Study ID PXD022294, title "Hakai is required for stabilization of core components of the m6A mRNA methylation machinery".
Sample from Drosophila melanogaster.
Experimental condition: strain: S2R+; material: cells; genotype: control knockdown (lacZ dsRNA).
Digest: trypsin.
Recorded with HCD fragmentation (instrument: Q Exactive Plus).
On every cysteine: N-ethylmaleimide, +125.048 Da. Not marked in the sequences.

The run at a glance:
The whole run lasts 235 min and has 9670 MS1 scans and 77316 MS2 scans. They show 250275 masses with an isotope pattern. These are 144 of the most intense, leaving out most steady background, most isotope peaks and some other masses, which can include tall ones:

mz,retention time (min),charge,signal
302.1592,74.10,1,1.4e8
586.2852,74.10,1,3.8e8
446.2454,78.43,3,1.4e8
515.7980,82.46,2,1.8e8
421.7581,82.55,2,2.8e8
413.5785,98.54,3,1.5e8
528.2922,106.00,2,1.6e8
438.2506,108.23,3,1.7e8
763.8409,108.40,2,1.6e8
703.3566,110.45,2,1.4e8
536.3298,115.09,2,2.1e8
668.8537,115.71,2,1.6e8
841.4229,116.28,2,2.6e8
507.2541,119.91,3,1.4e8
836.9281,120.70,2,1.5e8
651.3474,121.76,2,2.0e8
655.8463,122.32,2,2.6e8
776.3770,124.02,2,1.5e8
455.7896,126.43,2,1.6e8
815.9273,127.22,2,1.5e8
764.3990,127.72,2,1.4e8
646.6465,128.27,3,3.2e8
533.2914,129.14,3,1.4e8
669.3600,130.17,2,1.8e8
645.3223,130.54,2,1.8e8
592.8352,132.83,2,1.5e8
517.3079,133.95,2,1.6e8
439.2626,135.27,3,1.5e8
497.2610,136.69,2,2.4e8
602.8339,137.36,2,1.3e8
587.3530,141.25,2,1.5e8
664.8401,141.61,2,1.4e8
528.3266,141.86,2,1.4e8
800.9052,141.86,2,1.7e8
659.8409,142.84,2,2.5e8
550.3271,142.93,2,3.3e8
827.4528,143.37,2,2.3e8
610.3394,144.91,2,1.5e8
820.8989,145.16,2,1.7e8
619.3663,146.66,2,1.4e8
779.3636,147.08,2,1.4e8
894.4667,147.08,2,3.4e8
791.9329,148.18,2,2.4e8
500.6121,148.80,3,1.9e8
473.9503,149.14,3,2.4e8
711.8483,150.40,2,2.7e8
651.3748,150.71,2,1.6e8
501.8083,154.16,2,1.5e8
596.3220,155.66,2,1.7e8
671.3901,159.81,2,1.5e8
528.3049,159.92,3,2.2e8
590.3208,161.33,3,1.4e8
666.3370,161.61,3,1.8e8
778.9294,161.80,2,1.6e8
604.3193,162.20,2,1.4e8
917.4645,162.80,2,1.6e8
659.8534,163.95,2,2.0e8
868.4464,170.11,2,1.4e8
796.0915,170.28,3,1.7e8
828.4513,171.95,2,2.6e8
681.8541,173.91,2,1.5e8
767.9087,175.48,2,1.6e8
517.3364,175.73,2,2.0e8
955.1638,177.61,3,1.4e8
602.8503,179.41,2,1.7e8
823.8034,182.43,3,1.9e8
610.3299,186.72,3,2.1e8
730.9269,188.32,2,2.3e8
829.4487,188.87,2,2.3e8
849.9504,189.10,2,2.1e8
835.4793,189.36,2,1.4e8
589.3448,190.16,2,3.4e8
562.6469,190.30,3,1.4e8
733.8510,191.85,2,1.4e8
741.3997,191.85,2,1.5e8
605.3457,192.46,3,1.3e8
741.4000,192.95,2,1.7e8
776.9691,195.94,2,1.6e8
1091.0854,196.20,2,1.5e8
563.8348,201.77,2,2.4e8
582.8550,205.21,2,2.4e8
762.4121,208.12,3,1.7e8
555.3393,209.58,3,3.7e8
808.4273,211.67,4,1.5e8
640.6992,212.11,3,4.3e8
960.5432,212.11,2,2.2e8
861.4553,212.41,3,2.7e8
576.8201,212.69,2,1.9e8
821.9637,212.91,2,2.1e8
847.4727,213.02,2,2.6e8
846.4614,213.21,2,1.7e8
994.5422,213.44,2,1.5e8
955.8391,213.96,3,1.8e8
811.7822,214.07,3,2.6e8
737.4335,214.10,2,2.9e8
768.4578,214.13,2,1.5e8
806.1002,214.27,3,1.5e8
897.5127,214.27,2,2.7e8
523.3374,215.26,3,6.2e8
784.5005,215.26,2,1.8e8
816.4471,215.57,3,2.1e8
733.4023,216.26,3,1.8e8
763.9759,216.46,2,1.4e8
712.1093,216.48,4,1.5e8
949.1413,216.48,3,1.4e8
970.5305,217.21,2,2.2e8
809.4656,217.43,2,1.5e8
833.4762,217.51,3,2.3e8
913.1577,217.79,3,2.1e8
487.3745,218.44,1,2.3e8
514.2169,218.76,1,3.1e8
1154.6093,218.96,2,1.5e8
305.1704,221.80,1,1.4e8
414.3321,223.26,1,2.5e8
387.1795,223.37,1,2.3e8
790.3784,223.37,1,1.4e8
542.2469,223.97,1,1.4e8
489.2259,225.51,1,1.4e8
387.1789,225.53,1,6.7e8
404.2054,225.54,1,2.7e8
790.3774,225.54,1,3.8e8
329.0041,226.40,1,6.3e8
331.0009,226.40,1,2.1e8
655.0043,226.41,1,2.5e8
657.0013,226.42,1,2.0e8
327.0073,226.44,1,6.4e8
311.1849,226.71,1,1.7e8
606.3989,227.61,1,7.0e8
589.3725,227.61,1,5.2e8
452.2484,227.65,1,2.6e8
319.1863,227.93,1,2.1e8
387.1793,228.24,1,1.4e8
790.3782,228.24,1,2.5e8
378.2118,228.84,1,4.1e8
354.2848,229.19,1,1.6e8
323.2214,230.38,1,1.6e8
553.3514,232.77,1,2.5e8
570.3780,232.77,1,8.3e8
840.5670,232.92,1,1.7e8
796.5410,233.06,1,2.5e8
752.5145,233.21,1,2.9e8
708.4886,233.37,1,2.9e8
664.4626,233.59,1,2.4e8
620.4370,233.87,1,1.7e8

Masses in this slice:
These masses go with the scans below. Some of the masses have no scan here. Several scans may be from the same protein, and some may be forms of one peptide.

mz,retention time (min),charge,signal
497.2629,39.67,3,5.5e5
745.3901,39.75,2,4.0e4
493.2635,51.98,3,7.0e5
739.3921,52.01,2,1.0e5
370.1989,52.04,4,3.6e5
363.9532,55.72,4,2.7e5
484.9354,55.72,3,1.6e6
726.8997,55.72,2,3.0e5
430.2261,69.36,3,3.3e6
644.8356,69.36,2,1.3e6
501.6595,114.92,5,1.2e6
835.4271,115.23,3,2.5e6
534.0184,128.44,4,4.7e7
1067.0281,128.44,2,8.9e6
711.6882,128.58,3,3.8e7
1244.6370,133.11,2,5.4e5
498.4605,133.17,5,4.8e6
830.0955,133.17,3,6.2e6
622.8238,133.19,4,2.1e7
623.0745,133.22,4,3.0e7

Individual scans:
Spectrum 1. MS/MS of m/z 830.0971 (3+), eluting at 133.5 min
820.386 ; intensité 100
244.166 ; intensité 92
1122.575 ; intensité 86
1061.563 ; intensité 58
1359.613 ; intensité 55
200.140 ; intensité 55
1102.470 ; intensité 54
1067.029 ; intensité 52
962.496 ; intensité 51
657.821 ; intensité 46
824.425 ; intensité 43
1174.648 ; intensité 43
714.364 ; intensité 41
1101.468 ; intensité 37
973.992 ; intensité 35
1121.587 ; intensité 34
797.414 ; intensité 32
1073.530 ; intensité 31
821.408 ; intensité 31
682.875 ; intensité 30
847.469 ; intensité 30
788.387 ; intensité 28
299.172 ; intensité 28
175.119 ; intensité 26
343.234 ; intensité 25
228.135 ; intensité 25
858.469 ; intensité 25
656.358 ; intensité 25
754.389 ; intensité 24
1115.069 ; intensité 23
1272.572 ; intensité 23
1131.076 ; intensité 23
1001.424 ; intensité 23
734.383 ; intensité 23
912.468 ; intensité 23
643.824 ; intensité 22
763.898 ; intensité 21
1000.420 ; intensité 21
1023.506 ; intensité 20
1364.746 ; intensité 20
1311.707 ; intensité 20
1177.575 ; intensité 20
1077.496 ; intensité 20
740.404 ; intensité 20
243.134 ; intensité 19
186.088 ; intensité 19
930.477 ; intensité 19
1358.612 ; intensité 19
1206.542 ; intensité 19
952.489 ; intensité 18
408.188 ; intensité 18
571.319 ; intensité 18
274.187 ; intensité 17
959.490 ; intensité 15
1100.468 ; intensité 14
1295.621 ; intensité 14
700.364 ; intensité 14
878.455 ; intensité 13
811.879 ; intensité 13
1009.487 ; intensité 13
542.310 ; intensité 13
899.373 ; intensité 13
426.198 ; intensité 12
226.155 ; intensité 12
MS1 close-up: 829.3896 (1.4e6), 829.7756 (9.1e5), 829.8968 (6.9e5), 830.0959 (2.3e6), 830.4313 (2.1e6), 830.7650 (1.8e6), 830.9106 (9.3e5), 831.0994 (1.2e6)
Labelled peaks: {"343.23": "y3 +PVK", "571.32": "y6 +GGN", "734.38": "y7 +Y", "847.47": "y8 +I", "962.50": "y9 +D", "1061.56": "y10 +V", "1174.65": "y11 +L", "1311.71": "y12 +H", "656.36": "y12^2", "740.40": "y14^2 +PA", "930.48": "y17^2 +HEN", "973.99": "y18^2 +S", "1067.03": "y19^2 +W", "1131.08": "y20^2 +K", "754.39": "y20^3", "228.14": "b2 +NI", "542.31": "b4 +KW", "1009.49": "b8", "1177.58": "b10 +PA", "657.82": "b11^2 +H", "714.36": "b12^2 +L", "763.90": "b13^2 +V", "821.41": "b14^2 +D", "959.49": "b16^2 +IY", "1073.53": "b19^2 +GGN", "1364.75": "y13-18", "682.88": "y13-18^2", "1122.58": "y20-17^2", "200.14": "a2", "824.43": "precursor-17^3"}
Assignment: NIKWSHENPAHLVDIYGGNPVK, 0.95

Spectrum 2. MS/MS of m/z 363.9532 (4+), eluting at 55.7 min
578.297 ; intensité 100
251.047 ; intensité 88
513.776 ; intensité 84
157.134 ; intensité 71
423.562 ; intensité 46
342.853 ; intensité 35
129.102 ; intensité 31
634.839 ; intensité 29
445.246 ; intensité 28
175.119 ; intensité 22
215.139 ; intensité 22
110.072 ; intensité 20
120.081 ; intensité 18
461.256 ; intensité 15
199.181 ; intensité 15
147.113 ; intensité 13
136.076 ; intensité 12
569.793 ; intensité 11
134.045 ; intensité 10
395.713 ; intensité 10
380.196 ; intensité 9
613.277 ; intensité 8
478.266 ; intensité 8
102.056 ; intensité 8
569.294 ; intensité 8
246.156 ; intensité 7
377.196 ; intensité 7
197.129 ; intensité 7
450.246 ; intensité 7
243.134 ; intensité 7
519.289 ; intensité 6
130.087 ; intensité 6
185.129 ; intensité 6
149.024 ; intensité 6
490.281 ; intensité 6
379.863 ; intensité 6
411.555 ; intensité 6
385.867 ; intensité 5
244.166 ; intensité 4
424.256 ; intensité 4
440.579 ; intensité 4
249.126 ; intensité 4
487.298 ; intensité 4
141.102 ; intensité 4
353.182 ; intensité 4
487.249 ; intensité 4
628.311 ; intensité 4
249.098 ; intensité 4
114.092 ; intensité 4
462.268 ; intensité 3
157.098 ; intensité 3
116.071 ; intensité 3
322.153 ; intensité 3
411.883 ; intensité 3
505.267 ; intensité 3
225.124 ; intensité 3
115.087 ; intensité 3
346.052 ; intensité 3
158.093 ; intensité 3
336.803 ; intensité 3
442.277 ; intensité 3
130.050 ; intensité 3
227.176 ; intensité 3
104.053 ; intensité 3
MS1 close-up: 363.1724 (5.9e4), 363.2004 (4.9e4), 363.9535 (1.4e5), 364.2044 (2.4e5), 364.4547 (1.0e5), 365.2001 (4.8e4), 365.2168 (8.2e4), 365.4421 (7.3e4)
Labelled peaks: {"175.12": "y1 +R", "462.27": "y4 +STV", "519.29": "y5 +G", "395.71": "y7^2 +RD", "445.25": "y8^2 +V", "513.78": "y9^2 +H", "342.85": "y9^3", "578.30": "y10^2 +E", "385.87": "y10^3", "634.84": "y11^2 +I", "423.56": "y11^3", "461.26": "y12^3 +I", "185.13": "b2 +AI", "158.09": "y1-17", "505.27": "y9-17^2", "569.29": "y10-18^2", "157.13": "a2", "199.18": "int(II-28)", "215.14": "int(IE-28)", "225.12": "int(IE-18)", "227.18": "int(II)", "243.13": "int(IE)", "380.20": "int(IEH)", "102.06": "imm(E)", "110.07": "imm(H)"}
Assignment: AIIEHVRDGSTVR, 0.99

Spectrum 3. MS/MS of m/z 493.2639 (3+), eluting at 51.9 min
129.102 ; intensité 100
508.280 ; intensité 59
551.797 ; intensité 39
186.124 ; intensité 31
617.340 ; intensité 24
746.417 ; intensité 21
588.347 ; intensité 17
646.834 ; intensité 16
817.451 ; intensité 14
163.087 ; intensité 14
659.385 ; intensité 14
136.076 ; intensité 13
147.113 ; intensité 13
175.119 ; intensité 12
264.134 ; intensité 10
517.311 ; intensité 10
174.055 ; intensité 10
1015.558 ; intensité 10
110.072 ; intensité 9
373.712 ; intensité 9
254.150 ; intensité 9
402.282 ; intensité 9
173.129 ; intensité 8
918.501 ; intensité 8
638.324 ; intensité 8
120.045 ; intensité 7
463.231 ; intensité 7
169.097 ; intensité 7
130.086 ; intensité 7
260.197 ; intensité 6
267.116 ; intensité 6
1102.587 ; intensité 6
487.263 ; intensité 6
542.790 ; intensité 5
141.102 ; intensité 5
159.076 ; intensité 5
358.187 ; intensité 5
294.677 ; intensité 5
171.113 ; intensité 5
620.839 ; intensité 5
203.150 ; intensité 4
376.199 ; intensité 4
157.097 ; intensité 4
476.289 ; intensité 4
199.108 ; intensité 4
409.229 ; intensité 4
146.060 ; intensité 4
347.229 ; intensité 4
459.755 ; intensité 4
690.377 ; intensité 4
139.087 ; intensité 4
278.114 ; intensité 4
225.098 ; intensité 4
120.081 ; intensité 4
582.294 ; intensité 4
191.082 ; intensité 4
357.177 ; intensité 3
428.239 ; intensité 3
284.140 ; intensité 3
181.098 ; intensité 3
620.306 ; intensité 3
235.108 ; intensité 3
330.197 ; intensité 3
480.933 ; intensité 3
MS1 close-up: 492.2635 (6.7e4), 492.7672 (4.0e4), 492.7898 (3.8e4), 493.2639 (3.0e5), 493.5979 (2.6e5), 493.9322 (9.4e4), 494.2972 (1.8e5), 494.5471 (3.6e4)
Labelled peaks: {"175.12": "y1 +R", "402.28": "y3 +KV", "517.31": "y4 +D", "588.35": "y5 +A", "294.68": "y5^2", "659.39": "y6 +A", "330.20": "y6^2", "746.42": "y7 +S", "373.71": "y7^2", "817.45": "y8 +A", "409.23": "y8^2", "918.50": "y9 +T", "459.76": "y9^2", "1015.56": "y10 +P", "508.28": "y10^2", "1102.59": "y11 +S", "551.80": "y11^2", "646.83": "y12^2 +W(kyn)", "186.12": "b2 +GK", "376.20": "b3 +W(kyn)", "463.23": "b4 +S", "542.79": "y11-18^2", "638.32": "y12-17^2", "169.10": "b2-17", "358.19": "b3-18", "487.26": "precursor-18^3", "159.08": "int(AS)", "171.11": "int(PT-28)", "181.10": "int(PT-18)", "199.11": "int(PT)", "278.11": "int(W(kyn)S)", "357.18": "int(SPTA)"}
Assignment: GKW(kyn)SPTASAADKVR, 0.90

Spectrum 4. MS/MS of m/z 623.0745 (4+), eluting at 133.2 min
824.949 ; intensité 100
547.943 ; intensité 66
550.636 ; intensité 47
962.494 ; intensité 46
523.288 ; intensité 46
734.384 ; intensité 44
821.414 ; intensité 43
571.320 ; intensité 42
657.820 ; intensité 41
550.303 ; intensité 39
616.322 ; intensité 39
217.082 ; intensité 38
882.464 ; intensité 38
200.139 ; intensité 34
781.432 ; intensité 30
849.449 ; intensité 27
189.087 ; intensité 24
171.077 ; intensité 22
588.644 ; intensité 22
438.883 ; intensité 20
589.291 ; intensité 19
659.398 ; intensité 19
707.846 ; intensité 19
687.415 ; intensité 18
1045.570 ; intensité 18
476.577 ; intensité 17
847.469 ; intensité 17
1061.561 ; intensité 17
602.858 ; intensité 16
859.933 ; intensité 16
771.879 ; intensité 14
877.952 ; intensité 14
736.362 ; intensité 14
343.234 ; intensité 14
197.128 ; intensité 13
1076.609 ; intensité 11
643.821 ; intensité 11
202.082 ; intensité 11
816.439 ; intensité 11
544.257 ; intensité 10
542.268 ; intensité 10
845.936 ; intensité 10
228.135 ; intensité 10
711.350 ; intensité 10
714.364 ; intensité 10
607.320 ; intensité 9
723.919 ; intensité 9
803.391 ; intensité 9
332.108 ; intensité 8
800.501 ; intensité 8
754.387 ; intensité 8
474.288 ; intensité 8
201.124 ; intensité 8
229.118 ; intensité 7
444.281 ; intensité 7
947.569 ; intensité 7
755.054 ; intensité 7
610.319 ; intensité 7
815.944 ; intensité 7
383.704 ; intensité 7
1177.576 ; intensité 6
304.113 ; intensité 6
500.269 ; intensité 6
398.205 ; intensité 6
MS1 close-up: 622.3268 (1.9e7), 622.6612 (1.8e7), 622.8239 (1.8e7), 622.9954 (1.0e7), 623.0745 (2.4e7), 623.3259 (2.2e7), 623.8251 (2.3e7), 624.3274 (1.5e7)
Labelled peaks: {"343.23": "y3 +PVK", "571.32": "y6 +GGN", "734.38": "y7 +Y", "847.47": "y8 +I", "962.49": "y9 +D", "1061.56": "y10 +V", "754.39": "y20^3", "228.14": "b2 +NI", "383.70": "b6^2", "1177.58": "b10", "589.29": "b10^2", "657.82": "b11^2 +H", "438.88": "b11^3", "714.36": "b12^2 +L", "476.58": "b12^3", "821.41": "b14^2 +VD", "547.94": "b14^3", "877.95": "b15^2 +I", "200.14": "a2"}
Assignment: NIKWSHENPAHLVDIYGGNPVK picked at isotope +1, 0.90

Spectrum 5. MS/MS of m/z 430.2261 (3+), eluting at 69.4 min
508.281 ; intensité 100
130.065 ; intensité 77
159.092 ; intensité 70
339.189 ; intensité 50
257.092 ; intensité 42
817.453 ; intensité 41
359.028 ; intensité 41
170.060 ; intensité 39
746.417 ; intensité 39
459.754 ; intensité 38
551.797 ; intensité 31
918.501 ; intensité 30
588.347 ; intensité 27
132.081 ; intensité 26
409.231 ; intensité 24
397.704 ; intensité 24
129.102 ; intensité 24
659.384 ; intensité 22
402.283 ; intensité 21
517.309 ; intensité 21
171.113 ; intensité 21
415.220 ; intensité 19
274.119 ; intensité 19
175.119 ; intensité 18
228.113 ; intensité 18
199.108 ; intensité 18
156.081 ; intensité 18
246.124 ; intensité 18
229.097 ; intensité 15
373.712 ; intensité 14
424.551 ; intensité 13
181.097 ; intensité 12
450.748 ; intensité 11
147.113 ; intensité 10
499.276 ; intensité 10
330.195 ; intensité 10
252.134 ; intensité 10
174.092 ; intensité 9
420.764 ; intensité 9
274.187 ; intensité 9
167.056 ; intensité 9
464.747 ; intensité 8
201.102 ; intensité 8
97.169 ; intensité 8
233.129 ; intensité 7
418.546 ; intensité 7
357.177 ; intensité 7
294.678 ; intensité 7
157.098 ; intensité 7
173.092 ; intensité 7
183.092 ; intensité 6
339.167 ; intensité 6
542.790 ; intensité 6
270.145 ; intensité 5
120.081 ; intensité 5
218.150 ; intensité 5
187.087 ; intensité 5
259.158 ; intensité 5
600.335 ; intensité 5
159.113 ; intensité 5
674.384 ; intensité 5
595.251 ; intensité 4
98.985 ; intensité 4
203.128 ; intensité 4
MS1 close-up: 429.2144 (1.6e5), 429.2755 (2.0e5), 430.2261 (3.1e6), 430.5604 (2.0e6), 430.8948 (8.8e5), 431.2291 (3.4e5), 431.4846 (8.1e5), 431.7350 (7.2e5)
Against scan 3, the neutral mass is about 189.11 Da lighter. Shared peaks include that scan's y7, y7^2, y8, y8^2, y9, y9^2, y10^2 and y11^2. Moved by the same mass: that scan's b4 to 274.12 (b2 here).
Labelled peaks: {"175.12": "y1 +R", "274.19": "y2 +V", "402.28": "y3 +K", "517.31": "y4 +D", "259.16": "y4^2", "588.35": "y5 +A", "294.68": "y5^2", "659.38": "y6 +A", "330.20": "y6^2", "746.42": "y7 +S", "373.71": "y7^2", "817.45": "y8 +A", "409.23": "y8^2", "918.50": "y9 +T", "459.75": "y9^2", "508.28": "y10^2 +P", "339.19": "y10^3", "551.80": "y11^2 +S", "274.12": "b2 +WS", "450.75": "y9-18^2", "499.28": "y10-18^2", "542.79": "y11-18^2", "246.12": "a2", "424.55": "precursor-17^3", "171.11": "int(PT-28)", "173.09": "int(TA)", "181.10": "int(PT-18)", "199.11": "int(PT)", "252.13": "int(PTA-18)", "270.15": "int(PTA)", "357.18": "int(SPTA)", "159.09": "imm(W)"}
Assignment: WSPTASAADKVR, 0.99

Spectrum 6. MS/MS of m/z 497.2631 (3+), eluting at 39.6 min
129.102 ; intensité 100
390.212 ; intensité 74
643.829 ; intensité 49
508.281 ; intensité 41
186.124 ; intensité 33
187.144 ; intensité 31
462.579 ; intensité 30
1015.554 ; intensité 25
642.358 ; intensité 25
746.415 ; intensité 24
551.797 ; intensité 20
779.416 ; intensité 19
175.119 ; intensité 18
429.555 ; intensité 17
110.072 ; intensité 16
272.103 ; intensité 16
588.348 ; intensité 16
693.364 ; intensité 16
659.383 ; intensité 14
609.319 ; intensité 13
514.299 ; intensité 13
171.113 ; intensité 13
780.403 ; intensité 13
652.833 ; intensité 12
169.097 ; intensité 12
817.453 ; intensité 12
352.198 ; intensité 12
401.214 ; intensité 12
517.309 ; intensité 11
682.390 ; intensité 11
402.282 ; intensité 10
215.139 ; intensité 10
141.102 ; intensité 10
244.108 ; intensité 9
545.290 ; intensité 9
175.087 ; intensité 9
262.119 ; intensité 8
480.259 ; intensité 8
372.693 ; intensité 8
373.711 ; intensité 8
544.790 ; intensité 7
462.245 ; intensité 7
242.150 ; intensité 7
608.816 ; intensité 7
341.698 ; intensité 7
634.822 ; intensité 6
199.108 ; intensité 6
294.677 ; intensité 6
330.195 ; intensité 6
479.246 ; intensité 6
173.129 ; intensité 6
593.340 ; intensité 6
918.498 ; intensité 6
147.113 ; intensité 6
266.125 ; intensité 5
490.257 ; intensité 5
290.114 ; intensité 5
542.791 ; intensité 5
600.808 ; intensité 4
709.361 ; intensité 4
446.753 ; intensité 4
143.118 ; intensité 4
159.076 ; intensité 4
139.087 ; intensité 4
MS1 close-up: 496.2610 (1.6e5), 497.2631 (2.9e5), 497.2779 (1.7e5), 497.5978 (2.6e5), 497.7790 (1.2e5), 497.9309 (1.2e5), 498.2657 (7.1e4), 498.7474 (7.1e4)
Against scan 3, this peptide measures about 12.00 Da heavier. The peaks in common include scan 3's y6^2, y7, y7^2, y8, y9, y10, y10^2 and y11^2. Shifted by that mass, divided by the ion's charge: that scan's y12^2 to 652.83.
Labelled peaks: {"175.12": "y1 +R", "402.28": "y3 +KV", "517.31": "y4 +D", "588.35": "y5 +A", "294.68": "y5^2", "659.38": "y6 +A", "330.20": "y6^2", "746.42": "y7 +S", "373.71": "y7^2", "817.45": "y8 +A", "918.50": "y9 +T", "1015.55": "y10 +P", "508.28": "y10^2", "551.80": "y11^2 +S", "652.83": "y12^2 +W(ox)", "186.12": "b2 +GK", "642.36": "y6-17", "542.79": "y11-18^2", "643.83": "y12-18^2", "169.10": "b2-17"}
Assignment: GKW(ox)SPTASAADKVR, 0.90

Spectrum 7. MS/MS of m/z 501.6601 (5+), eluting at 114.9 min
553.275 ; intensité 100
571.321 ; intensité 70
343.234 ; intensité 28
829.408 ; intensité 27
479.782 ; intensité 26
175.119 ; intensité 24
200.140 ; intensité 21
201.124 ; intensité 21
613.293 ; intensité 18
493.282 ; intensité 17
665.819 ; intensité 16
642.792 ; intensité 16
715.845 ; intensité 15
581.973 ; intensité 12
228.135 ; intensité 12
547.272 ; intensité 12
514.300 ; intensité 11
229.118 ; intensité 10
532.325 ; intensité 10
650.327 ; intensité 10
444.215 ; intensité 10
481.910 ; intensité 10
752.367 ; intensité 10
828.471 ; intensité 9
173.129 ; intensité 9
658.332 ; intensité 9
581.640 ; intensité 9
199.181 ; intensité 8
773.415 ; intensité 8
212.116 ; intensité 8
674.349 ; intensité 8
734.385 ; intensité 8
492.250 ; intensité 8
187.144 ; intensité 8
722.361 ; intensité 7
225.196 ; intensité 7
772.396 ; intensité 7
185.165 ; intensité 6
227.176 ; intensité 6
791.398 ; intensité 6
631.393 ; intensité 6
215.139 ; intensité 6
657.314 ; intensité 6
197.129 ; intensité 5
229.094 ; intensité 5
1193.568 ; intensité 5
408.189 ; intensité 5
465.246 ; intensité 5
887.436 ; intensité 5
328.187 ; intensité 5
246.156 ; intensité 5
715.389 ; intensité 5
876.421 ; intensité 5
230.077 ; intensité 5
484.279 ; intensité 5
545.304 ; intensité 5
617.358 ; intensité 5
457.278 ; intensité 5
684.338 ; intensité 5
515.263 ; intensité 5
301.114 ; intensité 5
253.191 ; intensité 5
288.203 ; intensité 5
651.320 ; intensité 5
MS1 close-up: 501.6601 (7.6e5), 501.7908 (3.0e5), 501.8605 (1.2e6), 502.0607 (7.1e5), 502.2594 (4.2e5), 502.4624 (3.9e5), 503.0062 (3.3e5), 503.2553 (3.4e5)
Labelled peaks: {"343.23": "y3 +PVK", "457.28": "y4 +N", "514.30": "y5 +G", "571.32": "y6 +G", "734.39": "y7 +Y", "228.14": "b2 +NI", "1193.57": "b10", "665.82": "b11^2 +H", "444.22": "b11^3", "722.36": "b12^2 +L", "481.91": "b12^3", "829.41": "b14^2 +VD", "553.28": "b14^3", "200.14": "a2", "197.13": "int(PV)", "201.12": "int(DI-28)", "229.09": "int(GGN)", "229.12": "int(DI)", "328.19": "int(LVD)", "465.25": "int(HLVD)"}
Assignment: NIKW(ox)SHENPAHLVDIYGGNPVK, 0.30

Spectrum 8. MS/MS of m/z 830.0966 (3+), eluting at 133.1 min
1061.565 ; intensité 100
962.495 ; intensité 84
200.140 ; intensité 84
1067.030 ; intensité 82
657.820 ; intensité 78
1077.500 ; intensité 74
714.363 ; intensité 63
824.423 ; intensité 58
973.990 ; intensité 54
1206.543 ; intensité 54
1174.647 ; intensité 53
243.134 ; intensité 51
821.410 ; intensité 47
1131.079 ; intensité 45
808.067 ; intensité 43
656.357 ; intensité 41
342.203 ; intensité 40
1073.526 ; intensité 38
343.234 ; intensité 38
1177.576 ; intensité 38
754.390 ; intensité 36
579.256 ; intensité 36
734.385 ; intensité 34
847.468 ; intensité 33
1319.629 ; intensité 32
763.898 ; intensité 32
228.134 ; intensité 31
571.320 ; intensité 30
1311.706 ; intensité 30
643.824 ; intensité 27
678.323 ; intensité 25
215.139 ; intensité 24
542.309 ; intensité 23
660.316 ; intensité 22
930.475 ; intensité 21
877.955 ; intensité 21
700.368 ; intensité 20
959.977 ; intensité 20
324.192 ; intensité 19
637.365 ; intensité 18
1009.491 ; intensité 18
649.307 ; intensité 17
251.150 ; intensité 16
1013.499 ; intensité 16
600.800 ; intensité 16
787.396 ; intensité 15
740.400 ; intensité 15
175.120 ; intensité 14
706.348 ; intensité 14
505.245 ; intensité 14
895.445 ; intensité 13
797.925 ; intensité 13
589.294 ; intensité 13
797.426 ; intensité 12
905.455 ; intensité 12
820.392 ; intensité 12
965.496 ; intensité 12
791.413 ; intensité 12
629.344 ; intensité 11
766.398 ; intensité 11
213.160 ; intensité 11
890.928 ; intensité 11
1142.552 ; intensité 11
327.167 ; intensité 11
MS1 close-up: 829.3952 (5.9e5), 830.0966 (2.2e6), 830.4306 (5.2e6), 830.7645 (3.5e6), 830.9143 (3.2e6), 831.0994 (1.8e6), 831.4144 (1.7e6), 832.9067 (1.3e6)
The same precursor as scan 1 and at about the same time. The peaks in common include scan 1's y12, y12^2, y14^2, y17^2, y18^2, y19^2, y20^2 and y20^3.
Labelled peaks: {"343.23": "y3 +PVK", "571.32": "y6 +GGN", "734.39": "y7 +Y", "847.47": "y8 +I", "962.50": "y9 +D", "1061.57": "y10 +V", "1174.65": "y11 +L", "1311.71": "y12 +H", "656.36": "y12^2", "740.40": "y14^2 +PA", "797.43": "y15^2 +N", "930.48": "y17^2 +HE", "973.99": "y18^2 +S", "1067.03": "y19^2 +W", "1131.08": "y20^2 +K", "754.39": "y20^3", "228.13": "b2 +NI", "542.31": "b4 +KW", "629.34": "b5 +S", "766.40": "b6 +H", "895.45": "b7 +E", "1009.49": "b8 +N", "505.25": "b8^2", "1177.58": "b10 +PA", "589.29": "b10^2", "657.82": "b11^2 +H", "714.36": "b12^2 +L", "763.90": "b13^2 +V", "821.41": "b14^2 +D", "877.96": "b15^2 +I", "1073.53": "b19^2", "649.31": "b11-17^2", "200.14": "a2", "824.42": "precursor-17^3", "213.16": "int(LV)", "251.15": "int(HL)", "797.93": "y15^2+i"}
Assignment: NIKWSHENPAHLVDIYGGNPVK, 0.99
Another precursor seems to contribute: ELVLEGDNLVEM(ox)QR (2+), giving y1 175.12, b2 243.13, b3 342.20, y4 579.26, y5 678.32, y6 791.41, y7 905.46, y9 1077.50, y10 1206.54, y11 1319.63

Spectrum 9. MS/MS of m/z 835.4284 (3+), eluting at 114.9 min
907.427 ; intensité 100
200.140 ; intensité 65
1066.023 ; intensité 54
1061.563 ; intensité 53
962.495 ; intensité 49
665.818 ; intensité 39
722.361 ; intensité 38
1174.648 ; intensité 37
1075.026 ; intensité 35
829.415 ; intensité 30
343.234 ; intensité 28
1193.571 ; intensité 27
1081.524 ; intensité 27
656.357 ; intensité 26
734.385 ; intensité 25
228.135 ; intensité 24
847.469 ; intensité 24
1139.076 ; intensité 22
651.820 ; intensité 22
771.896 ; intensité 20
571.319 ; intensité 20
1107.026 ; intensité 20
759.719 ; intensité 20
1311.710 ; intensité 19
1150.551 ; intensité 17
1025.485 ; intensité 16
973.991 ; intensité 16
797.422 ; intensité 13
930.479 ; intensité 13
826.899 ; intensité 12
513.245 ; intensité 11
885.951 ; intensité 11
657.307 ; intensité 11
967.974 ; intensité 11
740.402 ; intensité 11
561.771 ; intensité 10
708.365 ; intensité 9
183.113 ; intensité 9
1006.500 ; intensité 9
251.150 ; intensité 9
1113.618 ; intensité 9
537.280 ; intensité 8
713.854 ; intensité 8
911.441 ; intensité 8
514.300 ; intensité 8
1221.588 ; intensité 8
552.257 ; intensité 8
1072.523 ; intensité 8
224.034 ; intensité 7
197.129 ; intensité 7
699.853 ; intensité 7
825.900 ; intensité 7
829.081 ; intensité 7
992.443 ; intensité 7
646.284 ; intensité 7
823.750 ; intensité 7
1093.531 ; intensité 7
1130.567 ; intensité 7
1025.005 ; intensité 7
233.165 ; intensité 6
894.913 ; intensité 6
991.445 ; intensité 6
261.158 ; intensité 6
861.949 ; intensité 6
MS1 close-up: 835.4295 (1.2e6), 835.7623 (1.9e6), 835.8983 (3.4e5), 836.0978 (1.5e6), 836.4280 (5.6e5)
Relative to scan 1, this peptide measures about 15.99 Da heavier. Recurring here: scan 1's y9, y10, y11, y12, y12^2, y14^2, y17^2 and y18^2. Shifted by that mass, divided by the ion's charge: scan 1's b8 to 1025.49, b10 to 1193.57, b11^2 to 665.82, b12^2 to 722.36, b13^2 to 771.90.
Labelled peaks: {"343.23": "y3 +PVK", "514.30": "y5 +GN", "571.32": "y6 +G", "734.39": "y7 +Y", "847.47": "y8 +I", "962.50": "y9 +D", "1061.56": "y10 +V", "1174.65": "y11 +L", "1311.71": "y12 +H", "656.36": "y12^2", "740.40": "y14^2 +PA", "797.42": "y15^2 +N", "861.95": "y16^2 +E", "930.48": "y17^2 +H", "973.99": "y18^2 +S", "1075.03": "y19^2 +W(ox)", "1139.08": "y20^2 +K", "759.72": "y20^3", "228.14": "b2 +NI", "911.44": "b7", "1025.49": "b8 +N", "513.25": "b8^2", "561.77": "b9^2 +P", "1193.57": "b10 +A", "665.82": "b11^2 +H", "722.36": "b12^2 +L", "771.90": "b13^2 +V", "829.42": "b14^2 +D", "885.95": "b15^2 +I", "1081.52": "b19^2", "1066.02": "y19-18^2", "1130.57": "y20-17^2", "657.31": "b11-17^2", "713.85": "b12-17^2", "1072.52": "b19-18^2", "200.14": "a2", "197.13": "int(PV)", "251.15": "int(HL)"}
Assignment: NIKW(ox)SHENPAHLVDIYGGNPVK, 0.90

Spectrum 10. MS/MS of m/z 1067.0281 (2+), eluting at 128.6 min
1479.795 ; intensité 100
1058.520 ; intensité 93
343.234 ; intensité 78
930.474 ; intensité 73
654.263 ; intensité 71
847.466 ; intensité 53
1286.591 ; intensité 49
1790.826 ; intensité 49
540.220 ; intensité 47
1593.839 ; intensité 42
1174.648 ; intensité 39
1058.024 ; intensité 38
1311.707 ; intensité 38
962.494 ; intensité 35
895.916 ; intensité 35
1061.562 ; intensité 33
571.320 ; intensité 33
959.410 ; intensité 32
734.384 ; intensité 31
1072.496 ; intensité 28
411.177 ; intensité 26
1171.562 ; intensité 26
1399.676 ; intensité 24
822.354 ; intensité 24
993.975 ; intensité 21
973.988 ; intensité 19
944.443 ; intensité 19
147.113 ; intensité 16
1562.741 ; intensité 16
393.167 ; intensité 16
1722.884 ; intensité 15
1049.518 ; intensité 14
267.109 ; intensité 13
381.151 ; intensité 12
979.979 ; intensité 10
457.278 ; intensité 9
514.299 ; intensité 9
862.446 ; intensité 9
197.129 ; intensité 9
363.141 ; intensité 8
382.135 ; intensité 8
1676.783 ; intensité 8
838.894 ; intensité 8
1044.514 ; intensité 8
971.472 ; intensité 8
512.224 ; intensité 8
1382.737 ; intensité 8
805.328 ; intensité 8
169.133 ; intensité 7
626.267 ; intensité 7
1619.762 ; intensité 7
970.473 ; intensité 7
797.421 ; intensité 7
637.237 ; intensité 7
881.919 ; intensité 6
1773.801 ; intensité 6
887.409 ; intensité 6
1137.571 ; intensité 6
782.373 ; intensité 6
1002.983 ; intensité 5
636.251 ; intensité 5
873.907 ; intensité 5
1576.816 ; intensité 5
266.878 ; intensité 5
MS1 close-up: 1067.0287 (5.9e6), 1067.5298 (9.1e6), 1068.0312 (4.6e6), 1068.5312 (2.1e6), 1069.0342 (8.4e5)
Against scan 8, the neutral mass is about 355.23 Da lighter. The peaks in common include that scan's y8, y9, y10, y11, y12, y15^2, y17^2 and y18^2. Moved by the same mass, divided by the ion's charge: scan 8's b6 to 411.18 (b3 here), b7 to 540.22 (b4 here), b8 to 654.26 (b5 here), b10 to 822.35 (b7 here), b19^2 to 895.92 (b16^2 here).
Labelled peaks: {"147.11": "y1 +K", "343.23": "y3 +PV", "457.28": "y4 +N", "514.30": "y5 +G", "571.32": "y6 +G", "734.38": "y7 +Y", "847.47": "y8 +I", "962.49": "y9 +D", "1061.56": "y10 +V", "1174.65": "y11 +L", "1311.71": "y12 +H", "1382.74": "y13 +A", "1479.80": "y14 +P", "1593.84": "y15 +N", "797.42": "y15^2", "1722.88": "y16 +E", "930.47": "y17^2 +H", "973.99": "y18^2 +S", "411.18": "b3 +WSH", "540.22": "b4 +E", "654.26": "b5 +N", "822.35": "b7 +PA", "959.41": "b8 +H", "1072.50": "b9 +L", "1171.56": "b10 +V", "1286.59": "b11 +D", "1399.68": "b12 +I", "1562.74": "b13 +Y", "1619.76": "b14 +G", "1676.78": "b15 +G", "838.89": "b15^2", "1790.83": "b16 +N", "895.92": "b16^2", "944.44": "b17^2 +P", "993.98": "b18^2 +V", "1576.82": "y15-17", "393.17": "b3-18", "636.25": "b5-18", "637.24": "b5-17", "805.33": "b7-17", "1773.80": "b16-17", "887.41": "b16-17^2", "512.22": "a4", "626.27": "a5", "1058.02": "precursor-18^2", "1058.52": "precursor-17^2", "169.13": "int(PV-28)", "197.13": "int(PV)", "267.11": "int(HE)", "363.14": "int(HEN-18)", "381.15": "int(HEN)"}
Assignment: WSHENPAHLVDIYGGNPVK, 0.99

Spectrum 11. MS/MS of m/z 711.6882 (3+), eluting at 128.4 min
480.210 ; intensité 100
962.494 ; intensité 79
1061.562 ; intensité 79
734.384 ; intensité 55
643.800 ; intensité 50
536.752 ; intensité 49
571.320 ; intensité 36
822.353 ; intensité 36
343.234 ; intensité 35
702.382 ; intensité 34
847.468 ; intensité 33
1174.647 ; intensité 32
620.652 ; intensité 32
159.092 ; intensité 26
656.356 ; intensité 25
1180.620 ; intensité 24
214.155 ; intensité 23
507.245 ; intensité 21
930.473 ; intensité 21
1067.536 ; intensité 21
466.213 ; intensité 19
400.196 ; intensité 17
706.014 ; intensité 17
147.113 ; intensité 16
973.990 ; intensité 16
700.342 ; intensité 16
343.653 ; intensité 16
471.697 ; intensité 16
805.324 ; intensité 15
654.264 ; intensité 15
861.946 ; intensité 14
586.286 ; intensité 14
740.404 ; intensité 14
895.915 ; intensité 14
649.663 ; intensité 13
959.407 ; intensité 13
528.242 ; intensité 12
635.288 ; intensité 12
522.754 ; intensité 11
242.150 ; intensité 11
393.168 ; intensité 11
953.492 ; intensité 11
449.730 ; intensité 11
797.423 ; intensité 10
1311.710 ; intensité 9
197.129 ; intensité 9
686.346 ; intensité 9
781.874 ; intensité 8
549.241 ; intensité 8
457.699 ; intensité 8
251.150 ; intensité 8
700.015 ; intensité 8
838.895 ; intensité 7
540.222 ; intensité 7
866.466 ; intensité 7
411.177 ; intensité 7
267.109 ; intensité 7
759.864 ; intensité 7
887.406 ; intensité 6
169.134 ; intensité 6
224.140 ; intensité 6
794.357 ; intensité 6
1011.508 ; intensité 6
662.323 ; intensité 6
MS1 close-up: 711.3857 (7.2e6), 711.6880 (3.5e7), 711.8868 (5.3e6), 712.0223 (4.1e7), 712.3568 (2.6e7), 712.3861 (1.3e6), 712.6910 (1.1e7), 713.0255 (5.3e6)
The same neutral mass as scan 10, in a different charge state and at about the same time. Shared peaks include that scan's y8, y9, y10, y11, y12, y15^2, y17^2 and y18^2.
Labelled peaks: {"147.11": "y1 +K", "343.23": "y3 +PV", "571.32": "y6 +GGN", "734.38": "y7 +Y", "847.47": "y8 +I", "962.49": "y9 +D", "1061.56": "y10 +V", "1174.65": "y11 +L", "1311.71": "y12 +H", "656.36": "y12^2", "740.40": "y14^2 +PA", "797.42": "y15^2 +N", "861.95": "y16^2 +E", "930.47": "y17^2 +H", "620.65": "y17^3", "973.99": "y18^2 +S", "649.66": "y18^3", "411.18": "b3 +WSH", "540.22": "b4 +E", "654.26": "b5 +N", "822.35": "b7 +PA", "959.41": "b8 +H", "480.21": "b8^2", "536.75": "b9^2 +L", "586.29": "b10^2 +V", "643.80": "b11^2 +D", "700.34": "b12^2 +I", "781.87": "b13^2 +Y", "838.90": "b15^2 +GG", "895.92": "b16^2 +N", "393.17": "b3-18", "805.32": "b7-17", "471.70": "b8-17^2", "528.24": "b9-17^2", "635.29": "b11-17^2", "887.41": "b16-17^2", "794.36": "a7", "706.01": "precursor-17^3", "169.13": "int(PV-28)", "197.13": "int(PV)", "251.15": "int(HL)", "267.11": "int(HE)", "159.09": "imm(W)"}
Assignment: WSHENPAHLVDIYGGNPVK, 0.99

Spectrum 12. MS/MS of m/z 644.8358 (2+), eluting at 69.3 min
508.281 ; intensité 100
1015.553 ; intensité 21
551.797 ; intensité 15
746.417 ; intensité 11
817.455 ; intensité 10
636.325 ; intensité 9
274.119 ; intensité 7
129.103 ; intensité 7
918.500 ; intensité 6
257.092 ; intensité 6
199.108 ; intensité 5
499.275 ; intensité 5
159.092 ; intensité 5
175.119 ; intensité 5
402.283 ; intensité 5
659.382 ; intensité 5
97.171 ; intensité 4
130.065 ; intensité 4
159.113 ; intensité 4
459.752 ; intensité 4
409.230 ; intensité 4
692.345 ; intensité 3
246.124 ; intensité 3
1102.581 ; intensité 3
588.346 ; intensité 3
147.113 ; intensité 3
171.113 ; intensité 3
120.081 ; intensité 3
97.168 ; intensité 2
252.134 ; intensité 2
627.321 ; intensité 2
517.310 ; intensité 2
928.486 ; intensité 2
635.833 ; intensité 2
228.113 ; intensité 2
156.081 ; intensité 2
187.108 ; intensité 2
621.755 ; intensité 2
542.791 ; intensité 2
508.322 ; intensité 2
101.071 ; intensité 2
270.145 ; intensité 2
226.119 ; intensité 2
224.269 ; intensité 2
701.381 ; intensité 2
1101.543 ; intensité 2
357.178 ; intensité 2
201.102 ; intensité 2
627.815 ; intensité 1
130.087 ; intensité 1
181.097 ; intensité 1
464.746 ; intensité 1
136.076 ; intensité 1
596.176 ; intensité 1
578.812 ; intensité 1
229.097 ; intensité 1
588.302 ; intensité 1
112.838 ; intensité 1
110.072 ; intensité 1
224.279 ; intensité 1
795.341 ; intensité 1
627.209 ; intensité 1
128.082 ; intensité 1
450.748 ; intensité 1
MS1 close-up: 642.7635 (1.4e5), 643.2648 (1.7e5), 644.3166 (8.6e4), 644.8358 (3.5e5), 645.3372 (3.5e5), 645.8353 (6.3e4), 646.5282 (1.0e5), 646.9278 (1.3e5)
The same neutral mass as scan 5, at another charge and at about the same time. The peaks in common include scan 5's y6, y7, y8, y8^2, y9, y9^2, y10^2 and y11^2.
Labelled peaks: {"175.12": "y1 +R", "402.28": "y3 +KV", "517.31": "y4 +D", "588.35": "y5 +A", "659.38": "y6 +A", "746.42": "y7 +S", "817.46": "y8 +A", "409.23": "y8^2", "918.50": "y9 +T", "459.75": "y9^2", "1015.55": "y10 +P", "508.28": "y10^2", "1102.58": "y11 +S", "551.80": "y11^2", "274.12": "b2 +WS", "450.75": "y9-18^2", "499.28": "y10-18^2", "542.79": "y11-18^2", "246.12": "a2", "635.83": "precursor-18^2", "636.33": "precursor-17^2", "171.11": "int(PT-28)", "181.10": "int(PT-18)", "199.11": "int(PT)", "252.13": "int(PTA-18)", "270.15": "int(PTA)", "357.18": "int(SPTA)", "159.09": "imm(W)"}
Assignment: WSPTASAADKVR, 0.99

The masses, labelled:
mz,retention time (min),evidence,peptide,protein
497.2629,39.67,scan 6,GKW(ox)SPTASAADKVR,Tudor-SN
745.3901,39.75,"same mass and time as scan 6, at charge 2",GKW(ox)SPTASAADKVR,Tudor-SN
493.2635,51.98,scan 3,GKW(kyn)SPTASAADKVR,Tudor-SN
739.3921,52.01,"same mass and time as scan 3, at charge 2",GKW(kyn)SPTASAADKVR,Tudor-SN
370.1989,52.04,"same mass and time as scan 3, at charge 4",GKW(kyn)SPTASAADKVR,Tudor-SN
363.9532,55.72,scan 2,AIIEHVRDGSTVR,Tudor-SN
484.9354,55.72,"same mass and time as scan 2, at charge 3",AIIEHVRDGSTVR,Tudor-SN
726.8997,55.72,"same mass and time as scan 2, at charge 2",AIIEHVRDGSTVR,Tudor-SN
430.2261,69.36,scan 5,WSPTASAADKVR,Tudor-SN
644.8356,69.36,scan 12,WSPTASAADKVR,Tudor-SN
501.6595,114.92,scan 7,NIKW(ox)SHENPAHLVDIYGGNPVK (only a guess),"Tudor-SN, if the peptide is right"
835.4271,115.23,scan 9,NIKW(ox)SHENPAHLVDIYGGNPVK,Tudor-SN
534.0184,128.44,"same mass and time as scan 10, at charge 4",WSHENPAHLVDIYGGNPVK,Tudor-SN
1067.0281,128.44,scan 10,WSHENPAHLVDIYGGNPVK,Tudor-SN
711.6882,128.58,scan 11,WSHENPAHLVDIYGGNPVK,Tudor-SN
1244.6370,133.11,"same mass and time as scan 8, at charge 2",NIKWSHENPAHLVDIYGGNPVK,Tudor-SN
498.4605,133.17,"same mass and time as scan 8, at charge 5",NIKWSHENPAHLVDIYGGNPVK,Tudor-SN
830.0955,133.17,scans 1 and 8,NIKWSHENPAHLVDIYGGNPVK,Tudor-SN
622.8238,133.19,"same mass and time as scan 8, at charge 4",NIKWSHENPAHLVDIYGGNPVK,Tudor-SN
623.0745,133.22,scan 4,NIKWSHENPAHLVDIYGGNPVK picked at isotope +1,Tudor-SN

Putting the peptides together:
- Scans 1, 2, 3, 4, 5, 6, 8, 9, 10, 11 and 12: 5 peptides of Staphylococcal nuclease domain-containing protein 1 (Tudor-SN, Q9W0S7). These scans cover residues 163-211 of its 926 residues. Scan 7 may belong here too.